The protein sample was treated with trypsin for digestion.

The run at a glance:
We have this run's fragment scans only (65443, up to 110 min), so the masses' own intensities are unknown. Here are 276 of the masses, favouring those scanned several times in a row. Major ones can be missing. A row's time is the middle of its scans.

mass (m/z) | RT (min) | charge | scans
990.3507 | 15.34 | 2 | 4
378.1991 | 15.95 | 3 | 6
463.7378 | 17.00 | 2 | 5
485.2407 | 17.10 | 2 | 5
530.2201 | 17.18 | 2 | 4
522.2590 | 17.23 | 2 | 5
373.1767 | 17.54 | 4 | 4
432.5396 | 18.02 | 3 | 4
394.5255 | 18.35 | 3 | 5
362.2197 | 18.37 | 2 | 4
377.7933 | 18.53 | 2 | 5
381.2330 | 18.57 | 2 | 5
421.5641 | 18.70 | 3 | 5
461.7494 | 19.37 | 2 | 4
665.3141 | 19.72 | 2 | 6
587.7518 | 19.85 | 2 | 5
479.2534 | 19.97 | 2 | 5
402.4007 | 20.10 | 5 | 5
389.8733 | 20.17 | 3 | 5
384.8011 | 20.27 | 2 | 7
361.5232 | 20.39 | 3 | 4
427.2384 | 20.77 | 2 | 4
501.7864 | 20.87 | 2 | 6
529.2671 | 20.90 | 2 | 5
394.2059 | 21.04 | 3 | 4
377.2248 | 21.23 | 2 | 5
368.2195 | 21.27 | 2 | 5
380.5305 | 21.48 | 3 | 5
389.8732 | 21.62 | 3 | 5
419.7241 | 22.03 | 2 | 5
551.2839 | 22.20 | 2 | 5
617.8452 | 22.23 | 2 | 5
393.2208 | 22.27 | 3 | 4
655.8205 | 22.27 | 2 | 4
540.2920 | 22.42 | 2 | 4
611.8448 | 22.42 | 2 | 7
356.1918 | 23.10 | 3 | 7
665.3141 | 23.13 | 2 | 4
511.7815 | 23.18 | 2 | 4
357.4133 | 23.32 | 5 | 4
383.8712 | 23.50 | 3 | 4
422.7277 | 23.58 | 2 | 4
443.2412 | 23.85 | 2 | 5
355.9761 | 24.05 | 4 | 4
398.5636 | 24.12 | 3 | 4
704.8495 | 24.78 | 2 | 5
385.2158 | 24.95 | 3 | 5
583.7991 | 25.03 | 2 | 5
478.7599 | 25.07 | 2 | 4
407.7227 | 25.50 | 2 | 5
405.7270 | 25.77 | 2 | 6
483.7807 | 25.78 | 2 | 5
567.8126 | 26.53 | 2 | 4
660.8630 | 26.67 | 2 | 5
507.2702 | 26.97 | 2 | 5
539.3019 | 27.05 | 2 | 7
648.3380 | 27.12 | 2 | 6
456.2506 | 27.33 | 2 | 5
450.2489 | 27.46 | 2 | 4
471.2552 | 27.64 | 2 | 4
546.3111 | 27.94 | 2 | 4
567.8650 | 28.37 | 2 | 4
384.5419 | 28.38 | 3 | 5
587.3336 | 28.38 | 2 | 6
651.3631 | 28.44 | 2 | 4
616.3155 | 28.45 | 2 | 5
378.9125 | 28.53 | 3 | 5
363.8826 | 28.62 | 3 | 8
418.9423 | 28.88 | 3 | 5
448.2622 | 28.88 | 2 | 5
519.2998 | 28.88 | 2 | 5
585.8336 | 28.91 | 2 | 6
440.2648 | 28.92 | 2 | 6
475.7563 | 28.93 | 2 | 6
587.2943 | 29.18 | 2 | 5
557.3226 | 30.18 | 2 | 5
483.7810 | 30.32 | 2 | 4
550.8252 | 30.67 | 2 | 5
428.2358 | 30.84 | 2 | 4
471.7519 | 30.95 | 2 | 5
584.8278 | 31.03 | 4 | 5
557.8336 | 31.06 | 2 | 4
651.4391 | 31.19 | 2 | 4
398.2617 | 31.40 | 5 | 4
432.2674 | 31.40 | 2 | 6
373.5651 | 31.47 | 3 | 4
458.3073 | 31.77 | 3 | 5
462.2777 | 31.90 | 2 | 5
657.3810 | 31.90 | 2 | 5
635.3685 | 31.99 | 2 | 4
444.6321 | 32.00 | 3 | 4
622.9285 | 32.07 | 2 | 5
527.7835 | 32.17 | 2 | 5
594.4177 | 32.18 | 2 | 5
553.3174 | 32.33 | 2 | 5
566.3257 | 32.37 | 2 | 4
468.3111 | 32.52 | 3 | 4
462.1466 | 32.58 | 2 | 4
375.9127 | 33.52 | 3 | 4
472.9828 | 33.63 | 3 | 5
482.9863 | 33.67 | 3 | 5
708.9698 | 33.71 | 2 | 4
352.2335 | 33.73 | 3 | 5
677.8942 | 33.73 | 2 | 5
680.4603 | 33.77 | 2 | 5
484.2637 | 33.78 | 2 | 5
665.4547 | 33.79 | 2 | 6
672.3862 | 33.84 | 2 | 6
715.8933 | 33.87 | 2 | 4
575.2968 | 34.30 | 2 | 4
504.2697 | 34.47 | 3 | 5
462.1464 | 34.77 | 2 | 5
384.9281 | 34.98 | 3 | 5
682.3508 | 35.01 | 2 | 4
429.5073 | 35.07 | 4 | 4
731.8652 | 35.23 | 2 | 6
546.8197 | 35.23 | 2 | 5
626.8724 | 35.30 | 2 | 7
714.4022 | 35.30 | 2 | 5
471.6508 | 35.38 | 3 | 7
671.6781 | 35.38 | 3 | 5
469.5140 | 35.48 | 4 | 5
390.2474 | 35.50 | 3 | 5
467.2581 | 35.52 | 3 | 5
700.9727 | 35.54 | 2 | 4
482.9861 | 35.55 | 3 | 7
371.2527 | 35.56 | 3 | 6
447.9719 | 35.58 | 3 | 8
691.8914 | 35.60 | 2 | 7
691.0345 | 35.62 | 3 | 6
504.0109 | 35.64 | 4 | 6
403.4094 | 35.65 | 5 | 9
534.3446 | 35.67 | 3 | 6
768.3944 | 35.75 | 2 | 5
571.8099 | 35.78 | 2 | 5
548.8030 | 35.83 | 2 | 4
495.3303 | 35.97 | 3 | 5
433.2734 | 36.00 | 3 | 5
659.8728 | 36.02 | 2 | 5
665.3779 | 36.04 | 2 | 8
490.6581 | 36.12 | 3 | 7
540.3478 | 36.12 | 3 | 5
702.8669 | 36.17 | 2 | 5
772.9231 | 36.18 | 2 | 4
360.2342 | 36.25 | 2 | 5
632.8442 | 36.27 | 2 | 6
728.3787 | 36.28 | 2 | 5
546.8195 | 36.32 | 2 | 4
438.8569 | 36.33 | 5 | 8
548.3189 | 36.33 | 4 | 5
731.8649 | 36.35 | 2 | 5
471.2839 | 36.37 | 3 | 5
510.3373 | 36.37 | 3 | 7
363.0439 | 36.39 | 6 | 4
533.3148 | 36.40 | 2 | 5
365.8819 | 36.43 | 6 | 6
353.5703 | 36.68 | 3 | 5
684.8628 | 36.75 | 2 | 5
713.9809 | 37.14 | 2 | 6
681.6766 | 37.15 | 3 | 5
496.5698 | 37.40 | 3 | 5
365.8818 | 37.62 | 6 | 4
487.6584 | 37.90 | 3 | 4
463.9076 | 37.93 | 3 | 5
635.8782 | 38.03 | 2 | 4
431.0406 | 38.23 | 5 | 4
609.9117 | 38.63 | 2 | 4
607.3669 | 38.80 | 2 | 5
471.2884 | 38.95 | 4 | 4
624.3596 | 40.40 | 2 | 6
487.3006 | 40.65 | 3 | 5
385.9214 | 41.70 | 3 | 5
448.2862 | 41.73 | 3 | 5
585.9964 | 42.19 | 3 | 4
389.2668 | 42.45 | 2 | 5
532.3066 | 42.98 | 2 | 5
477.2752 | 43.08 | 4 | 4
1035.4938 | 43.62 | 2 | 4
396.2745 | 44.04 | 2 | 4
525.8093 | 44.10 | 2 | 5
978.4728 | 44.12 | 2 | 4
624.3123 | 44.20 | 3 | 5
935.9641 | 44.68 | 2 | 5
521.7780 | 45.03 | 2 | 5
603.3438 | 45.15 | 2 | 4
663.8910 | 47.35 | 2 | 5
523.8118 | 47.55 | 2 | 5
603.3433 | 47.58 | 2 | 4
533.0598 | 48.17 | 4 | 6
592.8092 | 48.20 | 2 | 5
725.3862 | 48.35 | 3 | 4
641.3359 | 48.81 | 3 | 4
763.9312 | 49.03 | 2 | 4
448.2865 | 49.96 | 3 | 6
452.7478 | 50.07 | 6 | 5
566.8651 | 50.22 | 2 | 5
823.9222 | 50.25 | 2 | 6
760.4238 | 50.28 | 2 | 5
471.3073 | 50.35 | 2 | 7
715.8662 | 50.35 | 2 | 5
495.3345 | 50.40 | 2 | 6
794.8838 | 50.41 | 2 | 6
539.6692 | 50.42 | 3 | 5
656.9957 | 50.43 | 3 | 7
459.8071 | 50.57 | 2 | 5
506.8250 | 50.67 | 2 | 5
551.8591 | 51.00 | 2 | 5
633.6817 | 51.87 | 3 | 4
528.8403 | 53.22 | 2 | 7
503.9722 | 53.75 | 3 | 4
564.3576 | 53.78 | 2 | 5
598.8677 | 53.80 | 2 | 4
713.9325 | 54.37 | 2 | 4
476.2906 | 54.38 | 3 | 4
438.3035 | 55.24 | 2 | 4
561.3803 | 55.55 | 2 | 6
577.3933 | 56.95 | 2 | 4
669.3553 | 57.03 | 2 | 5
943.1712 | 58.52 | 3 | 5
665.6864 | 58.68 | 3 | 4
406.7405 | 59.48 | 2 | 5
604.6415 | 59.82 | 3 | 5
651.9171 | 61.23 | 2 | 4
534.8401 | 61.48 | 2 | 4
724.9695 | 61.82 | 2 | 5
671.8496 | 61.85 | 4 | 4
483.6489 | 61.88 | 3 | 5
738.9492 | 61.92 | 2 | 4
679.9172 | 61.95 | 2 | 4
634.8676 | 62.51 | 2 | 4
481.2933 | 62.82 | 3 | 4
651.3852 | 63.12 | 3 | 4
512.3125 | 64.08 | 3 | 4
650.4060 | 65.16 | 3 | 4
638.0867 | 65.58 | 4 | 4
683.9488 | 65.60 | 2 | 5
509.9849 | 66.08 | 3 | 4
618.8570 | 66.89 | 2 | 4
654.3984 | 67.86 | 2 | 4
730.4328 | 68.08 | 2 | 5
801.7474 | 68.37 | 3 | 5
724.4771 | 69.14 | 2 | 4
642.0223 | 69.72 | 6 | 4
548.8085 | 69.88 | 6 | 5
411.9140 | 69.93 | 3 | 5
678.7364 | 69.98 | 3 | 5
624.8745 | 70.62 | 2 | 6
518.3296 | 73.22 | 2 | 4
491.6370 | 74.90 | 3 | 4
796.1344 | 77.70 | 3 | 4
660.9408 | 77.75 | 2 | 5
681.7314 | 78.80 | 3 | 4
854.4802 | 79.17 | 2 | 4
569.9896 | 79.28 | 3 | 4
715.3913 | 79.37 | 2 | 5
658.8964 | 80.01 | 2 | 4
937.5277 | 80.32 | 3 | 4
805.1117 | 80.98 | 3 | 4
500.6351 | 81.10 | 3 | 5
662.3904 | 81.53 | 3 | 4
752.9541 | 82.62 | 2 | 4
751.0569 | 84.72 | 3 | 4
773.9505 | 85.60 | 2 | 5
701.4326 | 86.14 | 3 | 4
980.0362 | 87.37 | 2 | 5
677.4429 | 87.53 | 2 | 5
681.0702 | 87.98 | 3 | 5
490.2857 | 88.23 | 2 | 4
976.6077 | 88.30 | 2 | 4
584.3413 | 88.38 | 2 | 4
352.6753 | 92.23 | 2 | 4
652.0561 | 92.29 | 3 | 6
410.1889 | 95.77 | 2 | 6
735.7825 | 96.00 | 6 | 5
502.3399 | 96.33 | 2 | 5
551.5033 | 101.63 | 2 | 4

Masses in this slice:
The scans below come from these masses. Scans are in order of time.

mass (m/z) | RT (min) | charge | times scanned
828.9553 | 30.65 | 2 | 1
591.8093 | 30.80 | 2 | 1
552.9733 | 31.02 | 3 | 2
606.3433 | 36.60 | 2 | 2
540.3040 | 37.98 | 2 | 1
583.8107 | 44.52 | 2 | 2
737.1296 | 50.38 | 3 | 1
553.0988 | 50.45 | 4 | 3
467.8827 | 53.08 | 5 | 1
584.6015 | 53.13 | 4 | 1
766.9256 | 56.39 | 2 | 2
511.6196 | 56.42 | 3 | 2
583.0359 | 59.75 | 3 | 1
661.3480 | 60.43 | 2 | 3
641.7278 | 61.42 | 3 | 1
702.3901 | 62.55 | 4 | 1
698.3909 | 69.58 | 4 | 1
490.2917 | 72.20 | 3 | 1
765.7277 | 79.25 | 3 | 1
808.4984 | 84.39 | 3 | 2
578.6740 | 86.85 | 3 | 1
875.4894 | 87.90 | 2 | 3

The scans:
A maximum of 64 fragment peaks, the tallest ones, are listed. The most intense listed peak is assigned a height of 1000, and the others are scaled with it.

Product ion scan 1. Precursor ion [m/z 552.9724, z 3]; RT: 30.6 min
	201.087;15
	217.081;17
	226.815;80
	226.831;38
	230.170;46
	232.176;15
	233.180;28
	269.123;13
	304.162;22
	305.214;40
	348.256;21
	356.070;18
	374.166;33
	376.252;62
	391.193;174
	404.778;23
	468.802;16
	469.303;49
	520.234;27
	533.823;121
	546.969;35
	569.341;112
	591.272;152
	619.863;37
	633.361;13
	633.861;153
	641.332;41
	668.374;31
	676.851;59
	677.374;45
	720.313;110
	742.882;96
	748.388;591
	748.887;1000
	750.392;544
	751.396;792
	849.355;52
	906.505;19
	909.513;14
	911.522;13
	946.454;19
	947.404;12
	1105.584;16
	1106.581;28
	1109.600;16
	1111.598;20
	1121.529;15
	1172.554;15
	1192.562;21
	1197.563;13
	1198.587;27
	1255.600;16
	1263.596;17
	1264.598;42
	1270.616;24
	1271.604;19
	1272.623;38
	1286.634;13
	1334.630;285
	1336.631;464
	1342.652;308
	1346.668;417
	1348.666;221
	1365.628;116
Potential peptides: {"[TMTpro]-AK[TMTpro]EEAESER": 0.99}
Identified fragments: 304.162: y2 | 305.214: whole tag | 348.256: a1 | 374.166: y3-NH3 | 376.252: b1 | 391.193: y3 | 404.778: b2^2 | 469.303: b3^2 | 520.234: y4 | 533.823: b4^2 | 546.969: parent-H2O^3 | 569.341: b5^2 | 591.272: y5 | 633.861: b6^2 | 641.332: y8^2 | 668.374: b7-H2O^2 | 677.374: b7^2 | 720.313: y6 | 849.355: y7

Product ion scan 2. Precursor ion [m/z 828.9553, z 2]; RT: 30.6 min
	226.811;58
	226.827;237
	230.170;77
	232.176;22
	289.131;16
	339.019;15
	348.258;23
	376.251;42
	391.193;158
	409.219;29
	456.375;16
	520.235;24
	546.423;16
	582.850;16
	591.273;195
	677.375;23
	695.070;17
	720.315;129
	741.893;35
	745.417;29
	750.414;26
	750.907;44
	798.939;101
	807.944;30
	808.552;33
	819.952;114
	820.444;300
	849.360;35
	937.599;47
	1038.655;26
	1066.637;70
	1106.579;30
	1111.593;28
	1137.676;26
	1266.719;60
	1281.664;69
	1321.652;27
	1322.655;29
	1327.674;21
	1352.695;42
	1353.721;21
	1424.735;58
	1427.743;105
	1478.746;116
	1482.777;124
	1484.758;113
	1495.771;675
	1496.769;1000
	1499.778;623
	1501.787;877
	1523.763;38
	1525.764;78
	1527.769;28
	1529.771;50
The same neutral mass as scan 1, at another charge and at about the same time. The peaks in common include that scan's b1, b7^2, y3, y4, y5, y6 and y7.
Potential peptides: {"[TMTpro]-AK[TMTpro]EEAESER": 0.99}
Identified fragments: 348.258: a1 | 376.251: b1 | 391.193: y3 | 520.235: y4 | 591.273: y5 | 677.375: b7^2 | 720.315: y6 | 741.893: b8^2 | 808.552: b2 | 819.952: parent-H2O^2 | 820.444: parent-NH3^2 | 849.360: y7 | 937.599: b3 | 1066.637: b4 | 1137.676: b5 | 1266.719: b6 | 1281.664: y8

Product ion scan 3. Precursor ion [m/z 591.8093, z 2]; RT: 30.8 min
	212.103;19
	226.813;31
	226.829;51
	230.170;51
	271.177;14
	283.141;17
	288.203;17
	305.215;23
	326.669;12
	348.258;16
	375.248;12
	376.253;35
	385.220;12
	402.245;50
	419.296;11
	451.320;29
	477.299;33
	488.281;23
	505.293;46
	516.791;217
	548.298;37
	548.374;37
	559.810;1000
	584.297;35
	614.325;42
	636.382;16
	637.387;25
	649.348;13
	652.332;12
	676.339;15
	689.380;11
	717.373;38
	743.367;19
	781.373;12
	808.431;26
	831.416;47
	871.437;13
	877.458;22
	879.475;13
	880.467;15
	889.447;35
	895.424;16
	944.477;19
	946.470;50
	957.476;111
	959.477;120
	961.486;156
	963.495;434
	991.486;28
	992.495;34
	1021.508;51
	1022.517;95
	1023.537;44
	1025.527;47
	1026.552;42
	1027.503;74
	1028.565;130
Potential peptides: {"[TMTpro]-AEM[Oxidation]ENLR": 0.90}
Identified fragments: 271.177: y2-NH3 | 288.203: y2 | 305.215: whole tag | 348.258: a1 | 376.253: b1 | 385.220: y3-NH3 | 402.245: y3 | 477.299: a2 | 505.293: b2 | 559.810: parent-CH4SO^2 | 614.325: y5-CH4SO | 652.332: b3 | 717.373: b4-CH4SO | 743.367: y6-CH4SO | 781.373: b4 | 831.416: b5-CH4SO | 895.424: b5 | 991.486: b6-NH3 | 992.495: b6-NH3+i

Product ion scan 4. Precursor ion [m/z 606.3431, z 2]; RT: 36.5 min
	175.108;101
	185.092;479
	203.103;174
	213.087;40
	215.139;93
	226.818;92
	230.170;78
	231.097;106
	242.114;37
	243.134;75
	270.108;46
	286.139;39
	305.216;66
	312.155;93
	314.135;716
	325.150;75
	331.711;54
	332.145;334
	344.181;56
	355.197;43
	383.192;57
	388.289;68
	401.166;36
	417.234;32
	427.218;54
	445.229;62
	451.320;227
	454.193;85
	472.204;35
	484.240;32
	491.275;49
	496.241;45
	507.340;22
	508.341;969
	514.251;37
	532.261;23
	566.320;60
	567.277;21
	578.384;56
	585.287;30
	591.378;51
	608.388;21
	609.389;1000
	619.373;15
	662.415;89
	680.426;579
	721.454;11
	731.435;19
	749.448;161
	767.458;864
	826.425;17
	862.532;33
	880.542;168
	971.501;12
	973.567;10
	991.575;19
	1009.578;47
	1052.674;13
Potential peptides: {"TTELSATGK[TMTpro]": 0.99}
Identified fragments: 175.108: a2 | 185.092: b2-H2O | 203.103: b2 | 213.087: internal TE-H2O | 215.139: internal EL-CO | 231.097: internal TE | 243.134: internal EL | 305.216: whole tag | 314.135: b3-H2O | 331.711: y4-H2O^2 | 332.145: b3 | 344.181: internal TEL | 417.234: a4 | 427.218: b4-H2O | 445.229: b4 | 451.320: y1 | 508.341: y2 | 514.251: b5-H2O | 532.261: b5 | 585.287: b6-H2O | 591.378: y3-H2O | 609.389: y3 | 662.415: y4-H2O | 680.426: y4 | 749.448: y5-H2O | 767.458: y5 | 862.532: y6-H2O | 880.542: y6 | 991.575: y7-H2O | 1009.578: y7

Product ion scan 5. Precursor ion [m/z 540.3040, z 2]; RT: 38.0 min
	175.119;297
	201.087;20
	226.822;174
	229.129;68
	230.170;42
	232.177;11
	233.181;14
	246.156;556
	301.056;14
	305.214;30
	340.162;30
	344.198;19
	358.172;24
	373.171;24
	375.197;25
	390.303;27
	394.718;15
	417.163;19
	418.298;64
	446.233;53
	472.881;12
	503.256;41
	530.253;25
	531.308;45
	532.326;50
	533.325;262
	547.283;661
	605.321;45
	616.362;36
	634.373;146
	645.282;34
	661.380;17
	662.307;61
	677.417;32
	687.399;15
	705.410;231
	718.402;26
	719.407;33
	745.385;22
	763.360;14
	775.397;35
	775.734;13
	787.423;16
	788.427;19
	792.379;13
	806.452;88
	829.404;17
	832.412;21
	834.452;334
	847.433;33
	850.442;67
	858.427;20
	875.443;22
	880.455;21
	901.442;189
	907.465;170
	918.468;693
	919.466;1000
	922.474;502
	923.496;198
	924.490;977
Potential peptides: {"[TMTpro]-LDTAEAR": 0.99}
Identified fragments: 175.119: y1 | 229.129: y2-NH3 | 246.156: y2 | 305.214: whole tag | 358.172: y3-NH3 | 373.171: internal TAEA | 375.197: y3 | 390.303: a1 | 417.163: internal DTAE | 418.298: b1 | 446.233: y4 | 530.253: y5-NH3 | 533.325: b2 | 547.283: y5 | 616.362: b3-H2O | 634.373: b3 | 645.282: y6-NH3 | 662.307: y6 | 677.417: a4 | 687.399: b4-H2O | 705.410: b4 | 806.452: a5 | 834.452: b5

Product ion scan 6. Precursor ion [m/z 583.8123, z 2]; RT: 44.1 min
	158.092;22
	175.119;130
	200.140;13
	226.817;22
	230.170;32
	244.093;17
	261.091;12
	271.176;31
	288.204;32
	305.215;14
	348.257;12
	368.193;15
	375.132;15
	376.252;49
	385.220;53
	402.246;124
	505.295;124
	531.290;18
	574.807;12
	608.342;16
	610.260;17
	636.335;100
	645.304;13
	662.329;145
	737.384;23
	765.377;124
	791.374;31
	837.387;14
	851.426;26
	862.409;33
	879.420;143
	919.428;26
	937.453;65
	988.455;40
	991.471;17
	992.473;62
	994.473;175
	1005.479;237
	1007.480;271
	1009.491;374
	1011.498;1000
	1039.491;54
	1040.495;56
Relative to scan 3, this peptide measures about 15.99 Da lighter. Shared peaks include scan 3's b1, b2, y2 and y3. Moved by the same mass: that scan's b3 to 636.335, b4 to 765.377, b5 to 879.420.
Potential peptides: {"[TMTpro]-AEMENLR": 0.99}
Identified fragments: 158.092: y1-NH3 | 175.119: y1 | 271.176: y2-NH3 | 288.204: y2 | 305.215: whole tag | 348.257: a1 | 375.132: internal MEN | 376.252: b1 | 385.220: y3-NH3 | 402.246: y3 | 505.295: b2 | 531.290: y4 | 574.807: parent-H2O^2 | 608.342: a3 | 636.335: b3 | 645.304: y5-NH3 | 662.329: y5 | 737.384: a4 | 765.377: b4 | 791.374: y6 | 851.426: a5 | 879.420: b5

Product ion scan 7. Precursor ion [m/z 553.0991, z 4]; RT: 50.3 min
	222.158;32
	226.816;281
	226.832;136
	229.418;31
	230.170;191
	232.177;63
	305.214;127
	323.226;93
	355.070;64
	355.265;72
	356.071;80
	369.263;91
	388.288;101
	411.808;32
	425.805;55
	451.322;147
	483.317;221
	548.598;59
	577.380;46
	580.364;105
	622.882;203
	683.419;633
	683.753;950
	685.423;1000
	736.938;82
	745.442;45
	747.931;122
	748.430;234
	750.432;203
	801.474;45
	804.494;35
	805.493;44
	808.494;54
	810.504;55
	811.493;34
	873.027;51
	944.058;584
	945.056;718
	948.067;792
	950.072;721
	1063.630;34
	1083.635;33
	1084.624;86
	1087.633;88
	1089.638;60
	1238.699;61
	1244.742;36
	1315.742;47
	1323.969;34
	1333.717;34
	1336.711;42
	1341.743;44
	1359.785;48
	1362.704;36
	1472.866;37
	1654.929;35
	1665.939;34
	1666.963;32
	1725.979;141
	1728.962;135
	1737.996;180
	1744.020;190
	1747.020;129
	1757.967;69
Potential peptides: {"[TMTpro]-K[TMTpro]IDTMK[TMTpro]EK[TMTpro]": 0.90}
Identified fragments: 305.214: whole tag | 369.263: b1^2 | 425.805: b2^2 | 451.322: y1 | 483.317: b3^2 | 548.598: parent-H2O^4 | 580.364: y2 | 622.882: y5^2 | 736.938: y7^2 | 1359.785: y6 | 1472.866: y7

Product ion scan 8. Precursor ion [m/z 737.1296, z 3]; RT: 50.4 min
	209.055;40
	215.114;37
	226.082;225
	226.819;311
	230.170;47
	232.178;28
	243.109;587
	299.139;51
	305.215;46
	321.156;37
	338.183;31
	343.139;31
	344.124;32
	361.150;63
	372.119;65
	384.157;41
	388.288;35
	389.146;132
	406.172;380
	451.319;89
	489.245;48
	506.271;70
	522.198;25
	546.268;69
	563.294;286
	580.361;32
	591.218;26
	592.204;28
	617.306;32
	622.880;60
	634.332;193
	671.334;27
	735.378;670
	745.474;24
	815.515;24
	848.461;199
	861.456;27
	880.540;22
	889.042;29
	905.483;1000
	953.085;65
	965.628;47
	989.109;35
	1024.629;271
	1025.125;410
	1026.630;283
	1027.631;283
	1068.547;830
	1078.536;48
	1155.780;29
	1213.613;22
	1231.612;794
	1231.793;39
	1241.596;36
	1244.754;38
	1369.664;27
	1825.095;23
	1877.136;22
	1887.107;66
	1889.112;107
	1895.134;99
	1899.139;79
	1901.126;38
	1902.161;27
The same neutral mass as scan 7, at another charge and at about the same time. Recurring here: that scan's y1, y2 and y5^2.
Potential peptides: {"[TMTpro]-K[TMTpro]IDTMK[TMTpro]EK[TMTpro]": 0.90}
Identified fragments: 305.215: whole tag | 451.319: y1 | 580.361: y2 | 622.880: y5^2 | 815.515: b6^2 | 965.628: b3 | 1244.754: y5

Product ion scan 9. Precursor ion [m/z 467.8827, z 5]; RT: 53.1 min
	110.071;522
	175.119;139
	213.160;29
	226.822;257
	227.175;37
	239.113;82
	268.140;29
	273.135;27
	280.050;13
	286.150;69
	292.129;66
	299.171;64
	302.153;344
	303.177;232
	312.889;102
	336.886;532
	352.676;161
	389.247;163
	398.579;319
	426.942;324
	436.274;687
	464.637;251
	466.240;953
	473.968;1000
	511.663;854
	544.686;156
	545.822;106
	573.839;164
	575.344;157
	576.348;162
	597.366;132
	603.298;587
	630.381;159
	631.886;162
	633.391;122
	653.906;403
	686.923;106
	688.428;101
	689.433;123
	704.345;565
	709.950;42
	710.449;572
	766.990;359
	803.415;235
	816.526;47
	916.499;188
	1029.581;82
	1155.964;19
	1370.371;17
Potential peptides: {"[TMTpro]-RK[TMTpro]DNAIILVTHYQR": 0.99}
Identified fragments: 110.071: H immonium | 175.119: y1 | 213.160: internal LV | 227.175: internal II | 239.113: internal TH | 286.150: y2-NH3 | 292.129: internal YQ | 299.171: internal NAI | 302.153: y4^2 | 303.177: y2 | 336.886: b3^3 | 352.676: y5^2 | 398.579: b5^3 | 436.274: b6^3 | 466.240: y3 | 473.968: b7^3 | 511.663: b8^3 | 544.686: b9^3 | 597.366: b5^2 | 603.298: y4 | 653.906: b6^2 | 704.345: y5 | 710.449: b7^2 | 766.990: b8^2 | 803.415: y6 | 816.526: b9^2 | 916.499: y7 | 1029.581: y8

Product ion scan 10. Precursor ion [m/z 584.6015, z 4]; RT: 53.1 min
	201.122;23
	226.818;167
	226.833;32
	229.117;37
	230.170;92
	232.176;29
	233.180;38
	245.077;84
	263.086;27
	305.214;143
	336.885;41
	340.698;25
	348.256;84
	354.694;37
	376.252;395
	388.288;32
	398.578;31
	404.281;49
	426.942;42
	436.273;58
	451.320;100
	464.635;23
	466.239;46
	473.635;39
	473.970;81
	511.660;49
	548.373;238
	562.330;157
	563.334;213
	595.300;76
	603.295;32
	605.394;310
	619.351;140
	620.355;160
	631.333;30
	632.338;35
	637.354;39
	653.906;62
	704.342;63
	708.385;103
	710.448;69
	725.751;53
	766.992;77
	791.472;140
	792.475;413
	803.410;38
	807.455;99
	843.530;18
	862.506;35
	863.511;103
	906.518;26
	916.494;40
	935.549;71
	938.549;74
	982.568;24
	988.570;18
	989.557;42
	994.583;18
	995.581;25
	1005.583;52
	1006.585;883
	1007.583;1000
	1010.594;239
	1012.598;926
The same neutral mass as scan 9, in a different charge state and at about the same time. Shared peaks include scan 9's b7^3, b8^2, b8^3, y3, y4, y5, y6 and y7.
Potential peptides: {"[TMTpro]-RK[TMTpro]DNAIILVTHYQR": 0.90}
Identified fragments: 305.214: whole tag | 336.885: b3^3 | 398.578: b5^3 | 436.273: b6^3 | 466.239: y3 | 473.970: b7^3 | 511.660: b8^3 | 603.295: y4 | 653.906: b6^2 | 704.342: y5 | 710.448: b7^2 | 766.992: b8^2 | 803.410: y6 | 916.494: y7

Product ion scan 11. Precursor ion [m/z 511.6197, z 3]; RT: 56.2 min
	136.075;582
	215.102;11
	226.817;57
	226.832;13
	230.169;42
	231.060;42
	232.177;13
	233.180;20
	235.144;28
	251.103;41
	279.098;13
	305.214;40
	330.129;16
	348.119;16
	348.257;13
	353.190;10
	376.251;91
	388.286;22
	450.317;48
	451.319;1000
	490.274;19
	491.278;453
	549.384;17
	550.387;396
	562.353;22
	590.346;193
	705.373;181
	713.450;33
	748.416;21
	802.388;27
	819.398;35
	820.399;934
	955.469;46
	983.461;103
Potential peptides: {"[TMTpro]-ADVDDYVK[TMTpro]": 0.99}
Identified fragments: 136.075: Y immonium | 215.102: internal DV | 231.060: internal DD | 251.103: internal DY-CO | 279.098: internal DY | 305.214: whole tag | 330.129: internal DVD | 348.257: a1 | 376.251: b1 | 451.319: y1 | 491.278: b2 | 550.387: y2 | 562.353: a3 | 590.346: b3 | 705.373: b4 | 713.450: y3 | 802.388: b5-H2O | 820.399: b5 | 955.469: a6 | 983.461: b6

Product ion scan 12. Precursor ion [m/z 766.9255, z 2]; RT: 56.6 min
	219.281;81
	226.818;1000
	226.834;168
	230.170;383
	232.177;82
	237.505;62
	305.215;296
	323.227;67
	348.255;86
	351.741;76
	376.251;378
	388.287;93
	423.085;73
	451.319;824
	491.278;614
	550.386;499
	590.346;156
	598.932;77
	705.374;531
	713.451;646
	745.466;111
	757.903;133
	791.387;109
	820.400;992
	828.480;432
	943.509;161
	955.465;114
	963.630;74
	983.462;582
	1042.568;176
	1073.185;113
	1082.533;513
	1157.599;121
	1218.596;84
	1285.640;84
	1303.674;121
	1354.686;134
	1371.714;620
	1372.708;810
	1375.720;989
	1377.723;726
The same neutral mass as scan 11, at another charge and at about the same time. The peaks in common include that scan's b2, b3, b4, b5, b6, y1, y2 and y3.
Potential peptides: {"[TMTpro]-ADVDDYVK[TMTpro]": 0.99}
Identified fragments: 305.215: whole tag | 348.255: a1 | 376.251: b1 | 451.319: y1 | 491.278: b2 | 550.386: y2 | 590.346: b3 | 705.374: b4 | 713.451: y3 | 820.400: b5 | 828.480: y4 | 943.509: y5 | 955.465: a6 | 983.462: b6 | 1042.568: y6 | 1082.533: b7 | 1157.599: y7

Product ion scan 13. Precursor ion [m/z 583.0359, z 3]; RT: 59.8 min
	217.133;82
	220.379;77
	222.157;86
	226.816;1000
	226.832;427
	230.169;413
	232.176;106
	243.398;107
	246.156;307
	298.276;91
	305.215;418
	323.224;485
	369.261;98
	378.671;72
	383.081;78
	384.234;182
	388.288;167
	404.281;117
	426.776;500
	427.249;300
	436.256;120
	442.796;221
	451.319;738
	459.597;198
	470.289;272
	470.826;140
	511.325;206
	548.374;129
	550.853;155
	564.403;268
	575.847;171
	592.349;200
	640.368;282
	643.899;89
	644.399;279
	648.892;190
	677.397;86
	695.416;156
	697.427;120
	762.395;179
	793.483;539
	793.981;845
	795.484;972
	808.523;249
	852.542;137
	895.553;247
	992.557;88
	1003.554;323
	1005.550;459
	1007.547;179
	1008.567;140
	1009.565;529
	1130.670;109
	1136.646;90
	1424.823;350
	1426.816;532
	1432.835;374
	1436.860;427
Potential peptides: {"[TMTpro]-K[TMTpro]DSPFLK[TMTpro]": 0.55}
Identified fragments: 305.215: whole tag | 369.261: b1^2 | 426.776: b2^2 | 451.319: y1 | 470.289: b3^2 | 564.403: y2 | 592.349: b5^2 | 648.892: b6^2 | 808.523: y4 | 852.542: b2 | 895.553: y5

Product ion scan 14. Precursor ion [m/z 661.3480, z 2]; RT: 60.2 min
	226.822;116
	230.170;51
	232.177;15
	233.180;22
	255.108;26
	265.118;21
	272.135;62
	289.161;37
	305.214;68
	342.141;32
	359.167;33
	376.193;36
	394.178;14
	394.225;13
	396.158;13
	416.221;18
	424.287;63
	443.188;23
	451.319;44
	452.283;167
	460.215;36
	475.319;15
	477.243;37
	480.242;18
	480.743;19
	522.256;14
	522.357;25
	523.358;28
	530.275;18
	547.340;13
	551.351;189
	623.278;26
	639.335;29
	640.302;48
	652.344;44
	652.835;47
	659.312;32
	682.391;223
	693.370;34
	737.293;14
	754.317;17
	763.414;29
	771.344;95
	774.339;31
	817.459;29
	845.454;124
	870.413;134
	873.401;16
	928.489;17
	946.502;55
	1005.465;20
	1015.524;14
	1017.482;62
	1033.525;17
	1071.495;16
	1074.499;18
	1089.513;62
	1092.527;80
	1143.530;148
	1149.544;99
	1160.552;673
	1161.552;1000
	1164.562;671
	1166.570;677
Potential peptides: {"[TMTpro]-FVMYTSNR": 0.99}
Identified fragments: 272.135: y2-NH3 | 289.161: y2 | 305.214: whole tag | 359.167: y3-NH3 | 376.193: y3 | 394.178: internal VMY | 396.158: internal MYT | 424.287: a1 | 452.283: b1 | 460.215: y4-NH3 | 477.243: y4 | 523.358: a2 | 551.351: b2 | 623.278: y5-NH3 | 640.302: y5 | 652.344: parent-H2O^2 | 652.835: parent-NH3^2 | 682.391: b3 | 754.317: y6-NH3 | 771.344: y6 | 817.459: a4 | 845.454: b4 | 870.413: y7 | 928.489: b5-H2O | 946.502: b5 | 1015.524: b6-H2O | 1033.525: b6

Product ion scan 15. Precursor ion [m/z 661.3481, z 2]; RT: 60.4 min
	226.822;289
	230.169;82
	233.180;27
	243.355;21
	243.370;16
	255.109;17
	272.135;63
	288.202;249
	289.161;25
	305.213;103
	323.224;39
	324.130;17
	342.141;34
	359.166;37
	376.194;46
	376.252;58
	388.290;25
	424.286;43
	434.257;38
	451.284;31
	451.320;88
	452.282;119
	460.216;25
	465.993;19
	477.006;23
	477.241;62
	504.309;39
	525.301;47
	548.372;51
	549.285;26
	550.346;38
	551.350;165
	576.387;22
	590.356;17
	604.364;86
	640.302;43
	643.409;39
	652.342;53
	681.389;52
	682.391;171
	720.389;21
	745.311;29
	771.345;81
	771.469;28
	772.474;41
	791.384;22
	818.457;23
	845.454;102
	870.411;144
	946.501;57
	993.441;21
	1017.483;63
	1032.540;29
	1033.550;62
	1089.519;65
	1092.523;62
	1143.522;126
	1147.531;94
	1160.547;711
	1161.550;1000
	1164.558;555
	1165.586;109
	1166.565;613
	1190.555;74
Same precursor as scan 14 and at about the same time. The peaks in common include scan 14's b4, b5, y2, y3, y4, y5, y6 and y7.
Potential peptides: {"[TMTpro]-FVMYTSNR": 0.99}
Identified fragments: 272.135: y2-NH3 | 289.161: y2 | 305.213: whole tag | 359.166: y3-NH3 | 376.194: y3 | 424.286: a1 | 452.282: b1 | 460.216: y4-NH3 | 477.241: y4 | 551.350: b2 | 640.302: y5 | 652.342: parent-H2O^2 | 682.391: b3 | 771.345: y6 | 845.454: b4 | 870.411: y7 | 946.501: b5

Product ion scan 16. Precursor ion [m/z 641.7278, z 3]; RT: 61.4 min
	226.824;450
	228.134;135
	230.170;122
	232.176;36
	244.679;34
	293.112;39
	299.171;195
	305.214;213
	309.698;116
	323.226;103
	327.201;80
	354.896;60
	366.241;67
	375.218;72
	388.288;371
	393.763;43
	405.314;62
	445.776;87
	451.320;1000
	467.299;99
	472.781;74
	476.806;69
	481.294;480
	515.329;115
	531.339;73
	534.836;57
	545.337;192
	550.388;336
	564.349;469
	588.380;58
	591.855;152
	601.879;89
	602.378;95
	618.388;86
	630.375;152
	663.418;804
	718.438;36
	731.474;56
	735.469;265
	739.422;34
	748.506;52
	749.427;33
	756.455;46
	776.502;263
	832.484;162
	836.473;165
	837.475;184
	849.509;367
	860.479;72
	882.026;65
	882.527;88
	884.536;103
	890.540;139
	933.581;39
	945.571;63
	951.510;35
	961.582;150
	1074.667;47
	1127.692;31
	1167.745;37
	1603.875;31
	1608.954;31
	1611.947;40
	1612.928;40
Potential peptides: {"K[TMTpro]MVINALNANVK[TMTpro]": 0.98}
Identified fragments: 228.134: internal IN | 299.171: internal INA | 305.214: whole tag | 327.201: internal VIN | 405.314: a1 | 445.776: b5^2 | 451.320: y1 | 472.781: b6-NH3^2 | 481.294: b6^2 | 550.388: y2 | 564.349: b2 | 630.375: b9^2 | 663.418: b3 | 718.438: y4-NH3 | 735.469: y4 | 748.506: a4 | 776.502: b4 | 832.484: y5-NH3 | 849.509: y5 | 890.540: b5 | 933.581: a6 | 945.571: y6-NH3 | 961.582: b6 | 1074.667: b7

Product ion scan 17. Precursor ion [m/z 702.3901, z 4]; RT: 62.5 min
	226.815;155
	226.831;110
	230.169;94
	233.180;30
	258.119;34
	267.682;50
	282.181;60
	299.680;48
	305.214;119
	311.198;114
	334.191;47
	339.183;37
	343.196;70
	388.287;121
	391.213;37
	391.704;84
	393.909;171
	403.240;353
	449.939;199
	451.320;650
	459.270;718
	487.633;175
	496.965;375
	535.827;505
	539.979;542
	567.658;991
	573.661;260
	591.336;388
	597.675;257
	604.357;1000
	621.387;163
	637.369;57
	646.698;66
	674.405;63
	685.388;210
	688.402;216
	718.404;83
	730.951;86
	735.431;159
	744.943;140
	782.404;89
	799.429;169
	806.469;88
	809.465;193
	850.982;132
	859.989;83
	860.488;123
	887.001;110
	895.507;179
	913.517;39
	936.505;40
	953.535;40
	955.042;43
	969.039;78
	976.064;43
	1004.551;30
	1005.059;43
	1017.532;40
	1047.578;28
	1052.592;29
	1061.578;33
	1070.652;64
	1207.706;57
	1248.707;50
Potential peptides: {"[TMTpro]-AFK[TMTpro]DHPAIETAFANSM[Oxidation]K[TMTpro]": 0.99}
Identified fragments: 267.682: y2-CH4SO^2 | 282.181: internal PAI | 299.680: y2^2 | 305.214: whole tag | 311.198: y3-CH4SO^2 | 334.191: y3-H2O^2 | 343.196: y3^2 | 391.213: y4-H2O^2 | 391.704: y4-NH3^2 | 403.240: b5^3 | 451.320: y1 | 459.270: b7^3 | 496.965: b8^3 | 535.827: b4^2 | 539.979: b9^3 | 573.661: b10^3 | 604.357: b5^2 | 621.387: y3-CH4SO | 685.388: y3 | 688.402: b7^2 | 735.431: y4-CH4SO | 744.943: b8^2 | 782.404: y4-NH3 | 799.429: y4 | 806.469: y5-CH4SO | 809.465: b9^2 | 850.982: b10-H2O^2 | 859.989: b10^2 | 860.488: b10^2+i | 887.001: b11-NH3^2 | 895.507: b11^2 | 953.535: y6-CH4SO | 969.039: b12^2 | 1004.551: b13^2 | 1005.059: b13^2+i | 1017.532: y6 | 1061.578: b14^2 | 1070.652: b4 | 1207.706: b5

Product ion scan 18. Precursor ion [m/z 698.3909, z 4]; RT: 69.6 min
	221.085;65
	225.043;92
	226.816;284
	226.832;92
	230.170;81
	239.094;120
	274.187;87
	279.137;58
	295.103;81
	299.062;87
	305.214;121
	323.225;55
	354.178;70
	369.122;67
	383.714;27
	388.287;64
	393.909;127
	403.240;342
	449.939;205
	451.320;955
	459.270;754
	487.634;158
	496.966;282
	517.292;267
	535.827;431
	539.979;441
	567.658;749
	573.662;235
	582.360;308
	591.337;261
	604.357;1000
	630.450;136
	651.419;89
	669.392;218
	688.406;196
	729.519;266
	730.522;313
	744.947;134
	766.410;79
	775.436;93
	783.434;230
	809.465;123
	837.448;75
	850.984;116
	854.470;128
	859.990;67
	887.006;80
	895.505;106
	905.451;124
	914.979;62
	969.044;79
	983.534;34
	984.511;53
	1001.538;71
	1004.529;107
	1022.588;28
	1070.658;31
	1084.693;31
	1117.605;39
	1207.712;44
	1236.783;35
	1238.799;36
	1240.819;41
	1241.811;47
Against scan 17, the neutral mass is about 16.00 Da lighter. Recurring here: that scan's b8^3, b9^2, b9^3, b10^2, b10^3, b11^2, b12^2 and y1. Shifted by that mass: scan 17's y3 to 669.392, y4 to 783.434, y6 to 1001.538.
Potential peptides: {"[TMTpro]-AFK[TMTpro]DHPAIETAFANSMK[TMTpro]": 0.99}
Identified fragments: 305.214: whole tag | 403.240: b5^3 | 451.320: y1 | 459.270: b7^3 | 496.966: b8^3 | 535.827: b4^2 | 539.979: b9^3 | 573.662: b10^3 | 582.360: y2 | 604.357: b5^2 | 669.392: y3 | 688.406: b7^2 | 744.947: b8^2 | 766.410: y4-NH3 | 783.434: y4 | 809.465: b9^2 | 837.448: y5-NH3 | 850.984: b10-H2O^2 | 854.470: y5 | 859.990: b10^2 | 895.505: b11^2 | 969.044: b12^2 | 983.534: y6-H2O | 984.511: y6-NH3 | 1001.538: y6 | 1207.712: b5

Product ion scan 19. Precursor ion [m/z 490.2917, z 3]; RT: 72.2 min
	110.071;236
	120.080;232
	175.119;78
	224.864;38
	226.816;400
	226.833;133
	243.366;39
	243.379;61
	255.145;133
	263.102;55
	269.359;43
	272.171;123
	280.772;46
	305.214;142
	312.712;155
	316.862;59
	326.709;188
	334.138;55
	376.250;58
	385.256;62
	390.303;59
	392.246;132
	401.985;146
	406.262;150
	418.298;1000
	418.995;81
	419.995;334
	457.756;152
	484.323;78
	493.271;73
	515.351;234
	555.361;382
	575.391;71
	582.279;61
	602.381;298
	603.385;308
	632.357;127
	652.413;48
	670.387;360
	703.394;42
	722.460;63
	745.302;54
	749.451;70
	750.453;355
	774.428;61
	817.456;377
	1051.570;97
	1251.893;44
Potential peptides: {"[TMTpro]-LPHFDAVIPR": 0.99}
Identified fragments: 110.071: H immonium | 120.080: F immonium | 175.119: y1 | 255.145: y2-NH3 | 263.102: internal FD | 272.171: y2 | 305.214: whole tag | 326.709: b3^2 | 334.138: internal FDA | 385.256: y3 | 390.303: a1 | 418.298: b1 | 457.756: b5^2 | 484.323: y4 | 493.271: b6^2 | 515.351: b2 | 555.361: y5 | 652.413: b3 | 670.387: y6 | 817.456: y7 | 1051.570: y9

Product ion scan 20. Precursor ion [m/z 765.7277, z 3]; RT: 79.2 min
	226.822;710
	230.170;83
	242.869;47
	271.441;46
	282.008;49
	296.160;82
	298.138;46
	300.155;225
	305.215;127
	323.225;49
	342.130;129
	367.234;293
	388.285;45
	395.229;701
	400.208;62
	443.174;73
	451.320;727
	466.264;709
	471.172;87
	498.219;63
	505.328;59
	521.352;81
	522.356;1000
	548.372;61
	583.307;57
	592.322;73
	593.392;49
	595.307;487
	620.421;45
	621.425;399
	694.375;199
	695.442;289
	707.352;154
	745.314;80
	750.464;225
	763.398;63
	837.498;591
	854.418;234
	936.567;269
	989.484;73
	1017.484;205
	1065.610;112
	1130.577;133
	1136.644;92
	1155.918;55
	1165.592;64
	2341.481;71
Potential peptides: {"[TMTpro]-TAN[Deamidated]DFYIPEDEPFK[TMTpro]": 0.95}
Identified fragments: 305.215: whole tag | 342.130: internal PED | 451.320: y1 | 471.172: internal PEDE | 583.307: y7^2 | 592.322: b3 | 695.442: y3 | 707.352: b4 | 854.418: b5 | 989.484: a6 | 1017.484: b6 | 1130.577: b7 | 1165.592: y7

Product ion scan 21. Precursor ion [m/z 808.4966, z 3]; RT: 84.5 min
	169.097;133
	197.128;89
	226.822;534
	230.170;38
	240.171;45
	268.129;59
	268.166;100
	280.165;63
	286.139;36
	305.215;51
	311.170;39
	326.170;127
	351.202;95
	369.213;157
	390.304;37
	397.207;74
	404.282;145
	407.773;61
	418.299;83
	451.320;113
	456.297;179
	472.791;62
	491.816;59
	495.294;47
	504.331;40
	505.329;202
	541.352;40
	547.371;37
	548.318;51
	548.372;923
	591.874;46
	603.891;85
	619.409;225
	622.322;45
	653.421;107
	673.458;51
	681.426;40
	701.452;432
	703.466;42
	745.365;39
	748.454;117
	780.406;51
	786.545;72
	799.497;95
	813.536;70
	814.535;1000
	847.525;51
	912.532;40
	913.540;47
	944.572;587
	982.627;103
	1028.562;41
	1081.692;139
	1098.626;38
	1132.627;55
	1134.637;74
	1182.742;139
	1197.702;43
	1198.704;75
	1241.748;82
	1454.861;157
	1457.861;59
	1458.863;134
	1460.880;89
Potential peptides: {"[TMTpro]-VTPVIPAVTPSIPVEAPK[TMTpro]": 0.99}
Identified fragments: 169.097: internal PA | 197.128: internal PV | 268.129: internal TPS-H2O | 268.166: internal PAV | 286.139: internal TPS | 305.215: whole tag | 326.170: internal PVE | 369.213: internal PAVT | 397.207: internal PVEA | 404.282: b1 | 451.320: y1 | 472.791: y6^2 | 505.329: b2 | 548.372: y2 | 619.409: y3 | 673.458: a4 | 701.452: b4 | 748.454: y4 | 786.545: a5 | 814.535: b5 | 847.525: y5 | 944.572: y6 | 982.627: b7 | 1081.692: b8 | 1182.742: b9 | 1241.748: y9

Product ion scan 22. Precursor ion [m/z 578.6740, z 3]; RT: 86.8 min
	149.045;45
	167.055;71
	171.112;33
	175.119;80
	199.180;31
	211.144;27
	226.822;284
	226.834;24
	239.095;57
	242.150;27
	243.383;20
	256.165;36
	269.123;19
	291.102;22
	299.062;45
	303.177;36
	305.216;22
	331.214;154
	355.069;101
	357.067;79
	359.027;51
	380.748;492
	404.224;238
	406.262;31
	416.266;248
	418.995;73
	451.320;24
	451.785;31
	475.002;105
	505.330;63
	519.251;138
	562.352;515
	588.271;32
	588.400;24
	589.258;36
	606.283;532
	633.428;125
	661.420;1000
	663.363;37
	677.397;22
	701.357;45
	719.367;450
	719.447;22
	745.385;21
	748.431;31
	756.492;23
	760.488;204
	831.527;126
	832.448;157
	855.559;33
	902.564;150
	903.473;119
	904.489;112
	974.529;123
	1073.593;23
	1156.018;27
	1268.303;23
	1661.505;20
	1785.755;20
Potential peptides: {"[TMTpro]-TVGVVAALLSDTQR": 0.99}
Identified fragments: 171.112: internal VA | 175.119: y1 | 242.150: internal VAA | 256.165: internal VGV | 303.177: y2 | 305.216: whole tag | 404.224: y3 | 406.262: b1 | 505.330: b2 | 519.251: y4 | 562.352: b3 | 588.271: y5-H2O | 589.258: y5-NH3 | 606.283: y5 | 633.428: a4 | 661.420: b4 | 701.357: y6-H2O | 719.367: y6 | 760.488: b5 | 831.527: b6 | 832.448: y7 | 902.564: b7 | 974.529: y9 | 1073.593: y10

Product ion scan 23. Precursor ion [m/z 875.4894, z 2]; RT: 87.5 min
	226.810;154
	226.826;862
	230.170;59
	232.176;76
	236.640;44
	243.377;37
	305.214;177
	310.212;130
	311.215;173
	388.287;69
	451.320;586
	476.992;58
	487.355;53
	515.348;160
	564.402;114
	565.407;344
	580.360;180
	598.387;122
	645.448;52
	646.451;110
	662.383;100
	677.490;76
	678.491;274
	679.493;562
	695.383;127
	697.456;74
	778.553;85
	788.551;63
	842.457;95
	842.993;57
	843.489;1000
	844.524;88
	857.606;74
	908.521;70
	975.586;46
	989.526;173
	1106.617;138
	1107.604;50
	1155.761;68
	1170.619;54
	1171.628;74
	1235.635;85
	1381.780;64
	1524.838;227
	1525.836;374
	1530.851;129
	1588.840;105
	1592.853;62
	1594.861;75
Potential peptides: {"[TMTpro]-PLM[Oxidation]VFFDEK[TMTpro]": 0.99}
Identified fragments: 305.214: whole tag | 451.320: y1 | 487.355: a2 | 515.348: b2 | 580.360: y2 | 598.387: b3-CH4SO | 662.383: b3 | 695.383: y3 | 697.456: b4-CH4SO | 842.457: y4 | 843.489: parent-CH4SO^2 | 844.524: b5-CH4SO | 908.521: b5 | 989.526: y5 | 1106.617: b7-CH4SO | 1170.619: b7 | 1171.628: y7-CH4SO | 1235.635: y7

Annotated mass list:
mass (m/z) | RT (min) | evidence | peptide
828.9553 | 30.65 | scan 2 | [TMTpro]-AK[TMTpro]EEAESER
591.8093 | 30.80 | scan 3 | [TMTpro]-AEM[Oxidation]ENLR
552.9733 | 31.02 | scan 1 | [TMTpro]-AK[TMTpro]EEAESER
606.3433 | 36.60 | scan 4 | TTELSATGK[TMTpro]
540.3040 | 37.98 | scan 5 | [TMTpro]-LDTAEAR
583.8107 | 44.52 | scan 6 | [TMTpro]-AEMENLR
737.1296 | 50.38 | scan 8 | [TMTpro]-K[TMTpro]IDTMK[TMTpro]EK[TMTpro]
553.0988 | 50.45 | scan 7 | [TMTpro]-K[TMTpro]IDTMK[TMTpro]EK[TMTpro]
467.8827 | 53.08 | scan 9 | [TMTpro]-RK[TMTpro]DNAIILVTHYQR
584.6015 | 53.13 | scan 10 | [TMTpro]-RK[TMTpro]DNAIILVTHYQR
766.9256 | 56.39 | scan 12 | [TMTpro]-ADVDDYVK[TMTpro]
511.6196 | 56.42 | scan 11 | [TMTpro]-ADVDDYVK[TMTpro]
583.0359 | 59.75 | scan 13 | [TMTpro]-K[TMTpro]DSPFLK[TMTpro] (uncertain)
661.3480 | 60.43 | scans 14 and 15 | [TMTpro]-FVMYTSNR
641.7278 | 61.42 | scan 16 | K[TMTpro]MVINALNANVK[TMTpro]
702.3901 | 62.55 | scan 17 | [TMTpro]-AFK[TMTpro]DHPAIETAFANSM[Oxidation]K[TMTpro]
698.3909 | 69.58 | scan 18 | [TMTpro]-AFK[TMTpro]DHPAIETAFANSMK[TMTpro]
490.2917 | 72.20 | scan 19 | [TMTpro]-LPHFDAVIPR
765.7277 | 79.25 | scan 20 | [TMTpro]-TAN[Deamidated]DFYIPEDEPFK[TMTpro]
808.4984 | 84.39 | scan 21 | [TMTpro]-VTPVIPAVTPSIPVEAPK[TMTpro]
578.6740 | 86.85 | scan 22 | [TMTpro]-TVGVVAALLSDTQR
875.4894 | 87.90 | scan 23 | [TMTpro]-PLM[Oxidation]VFFDEK[TMTpro]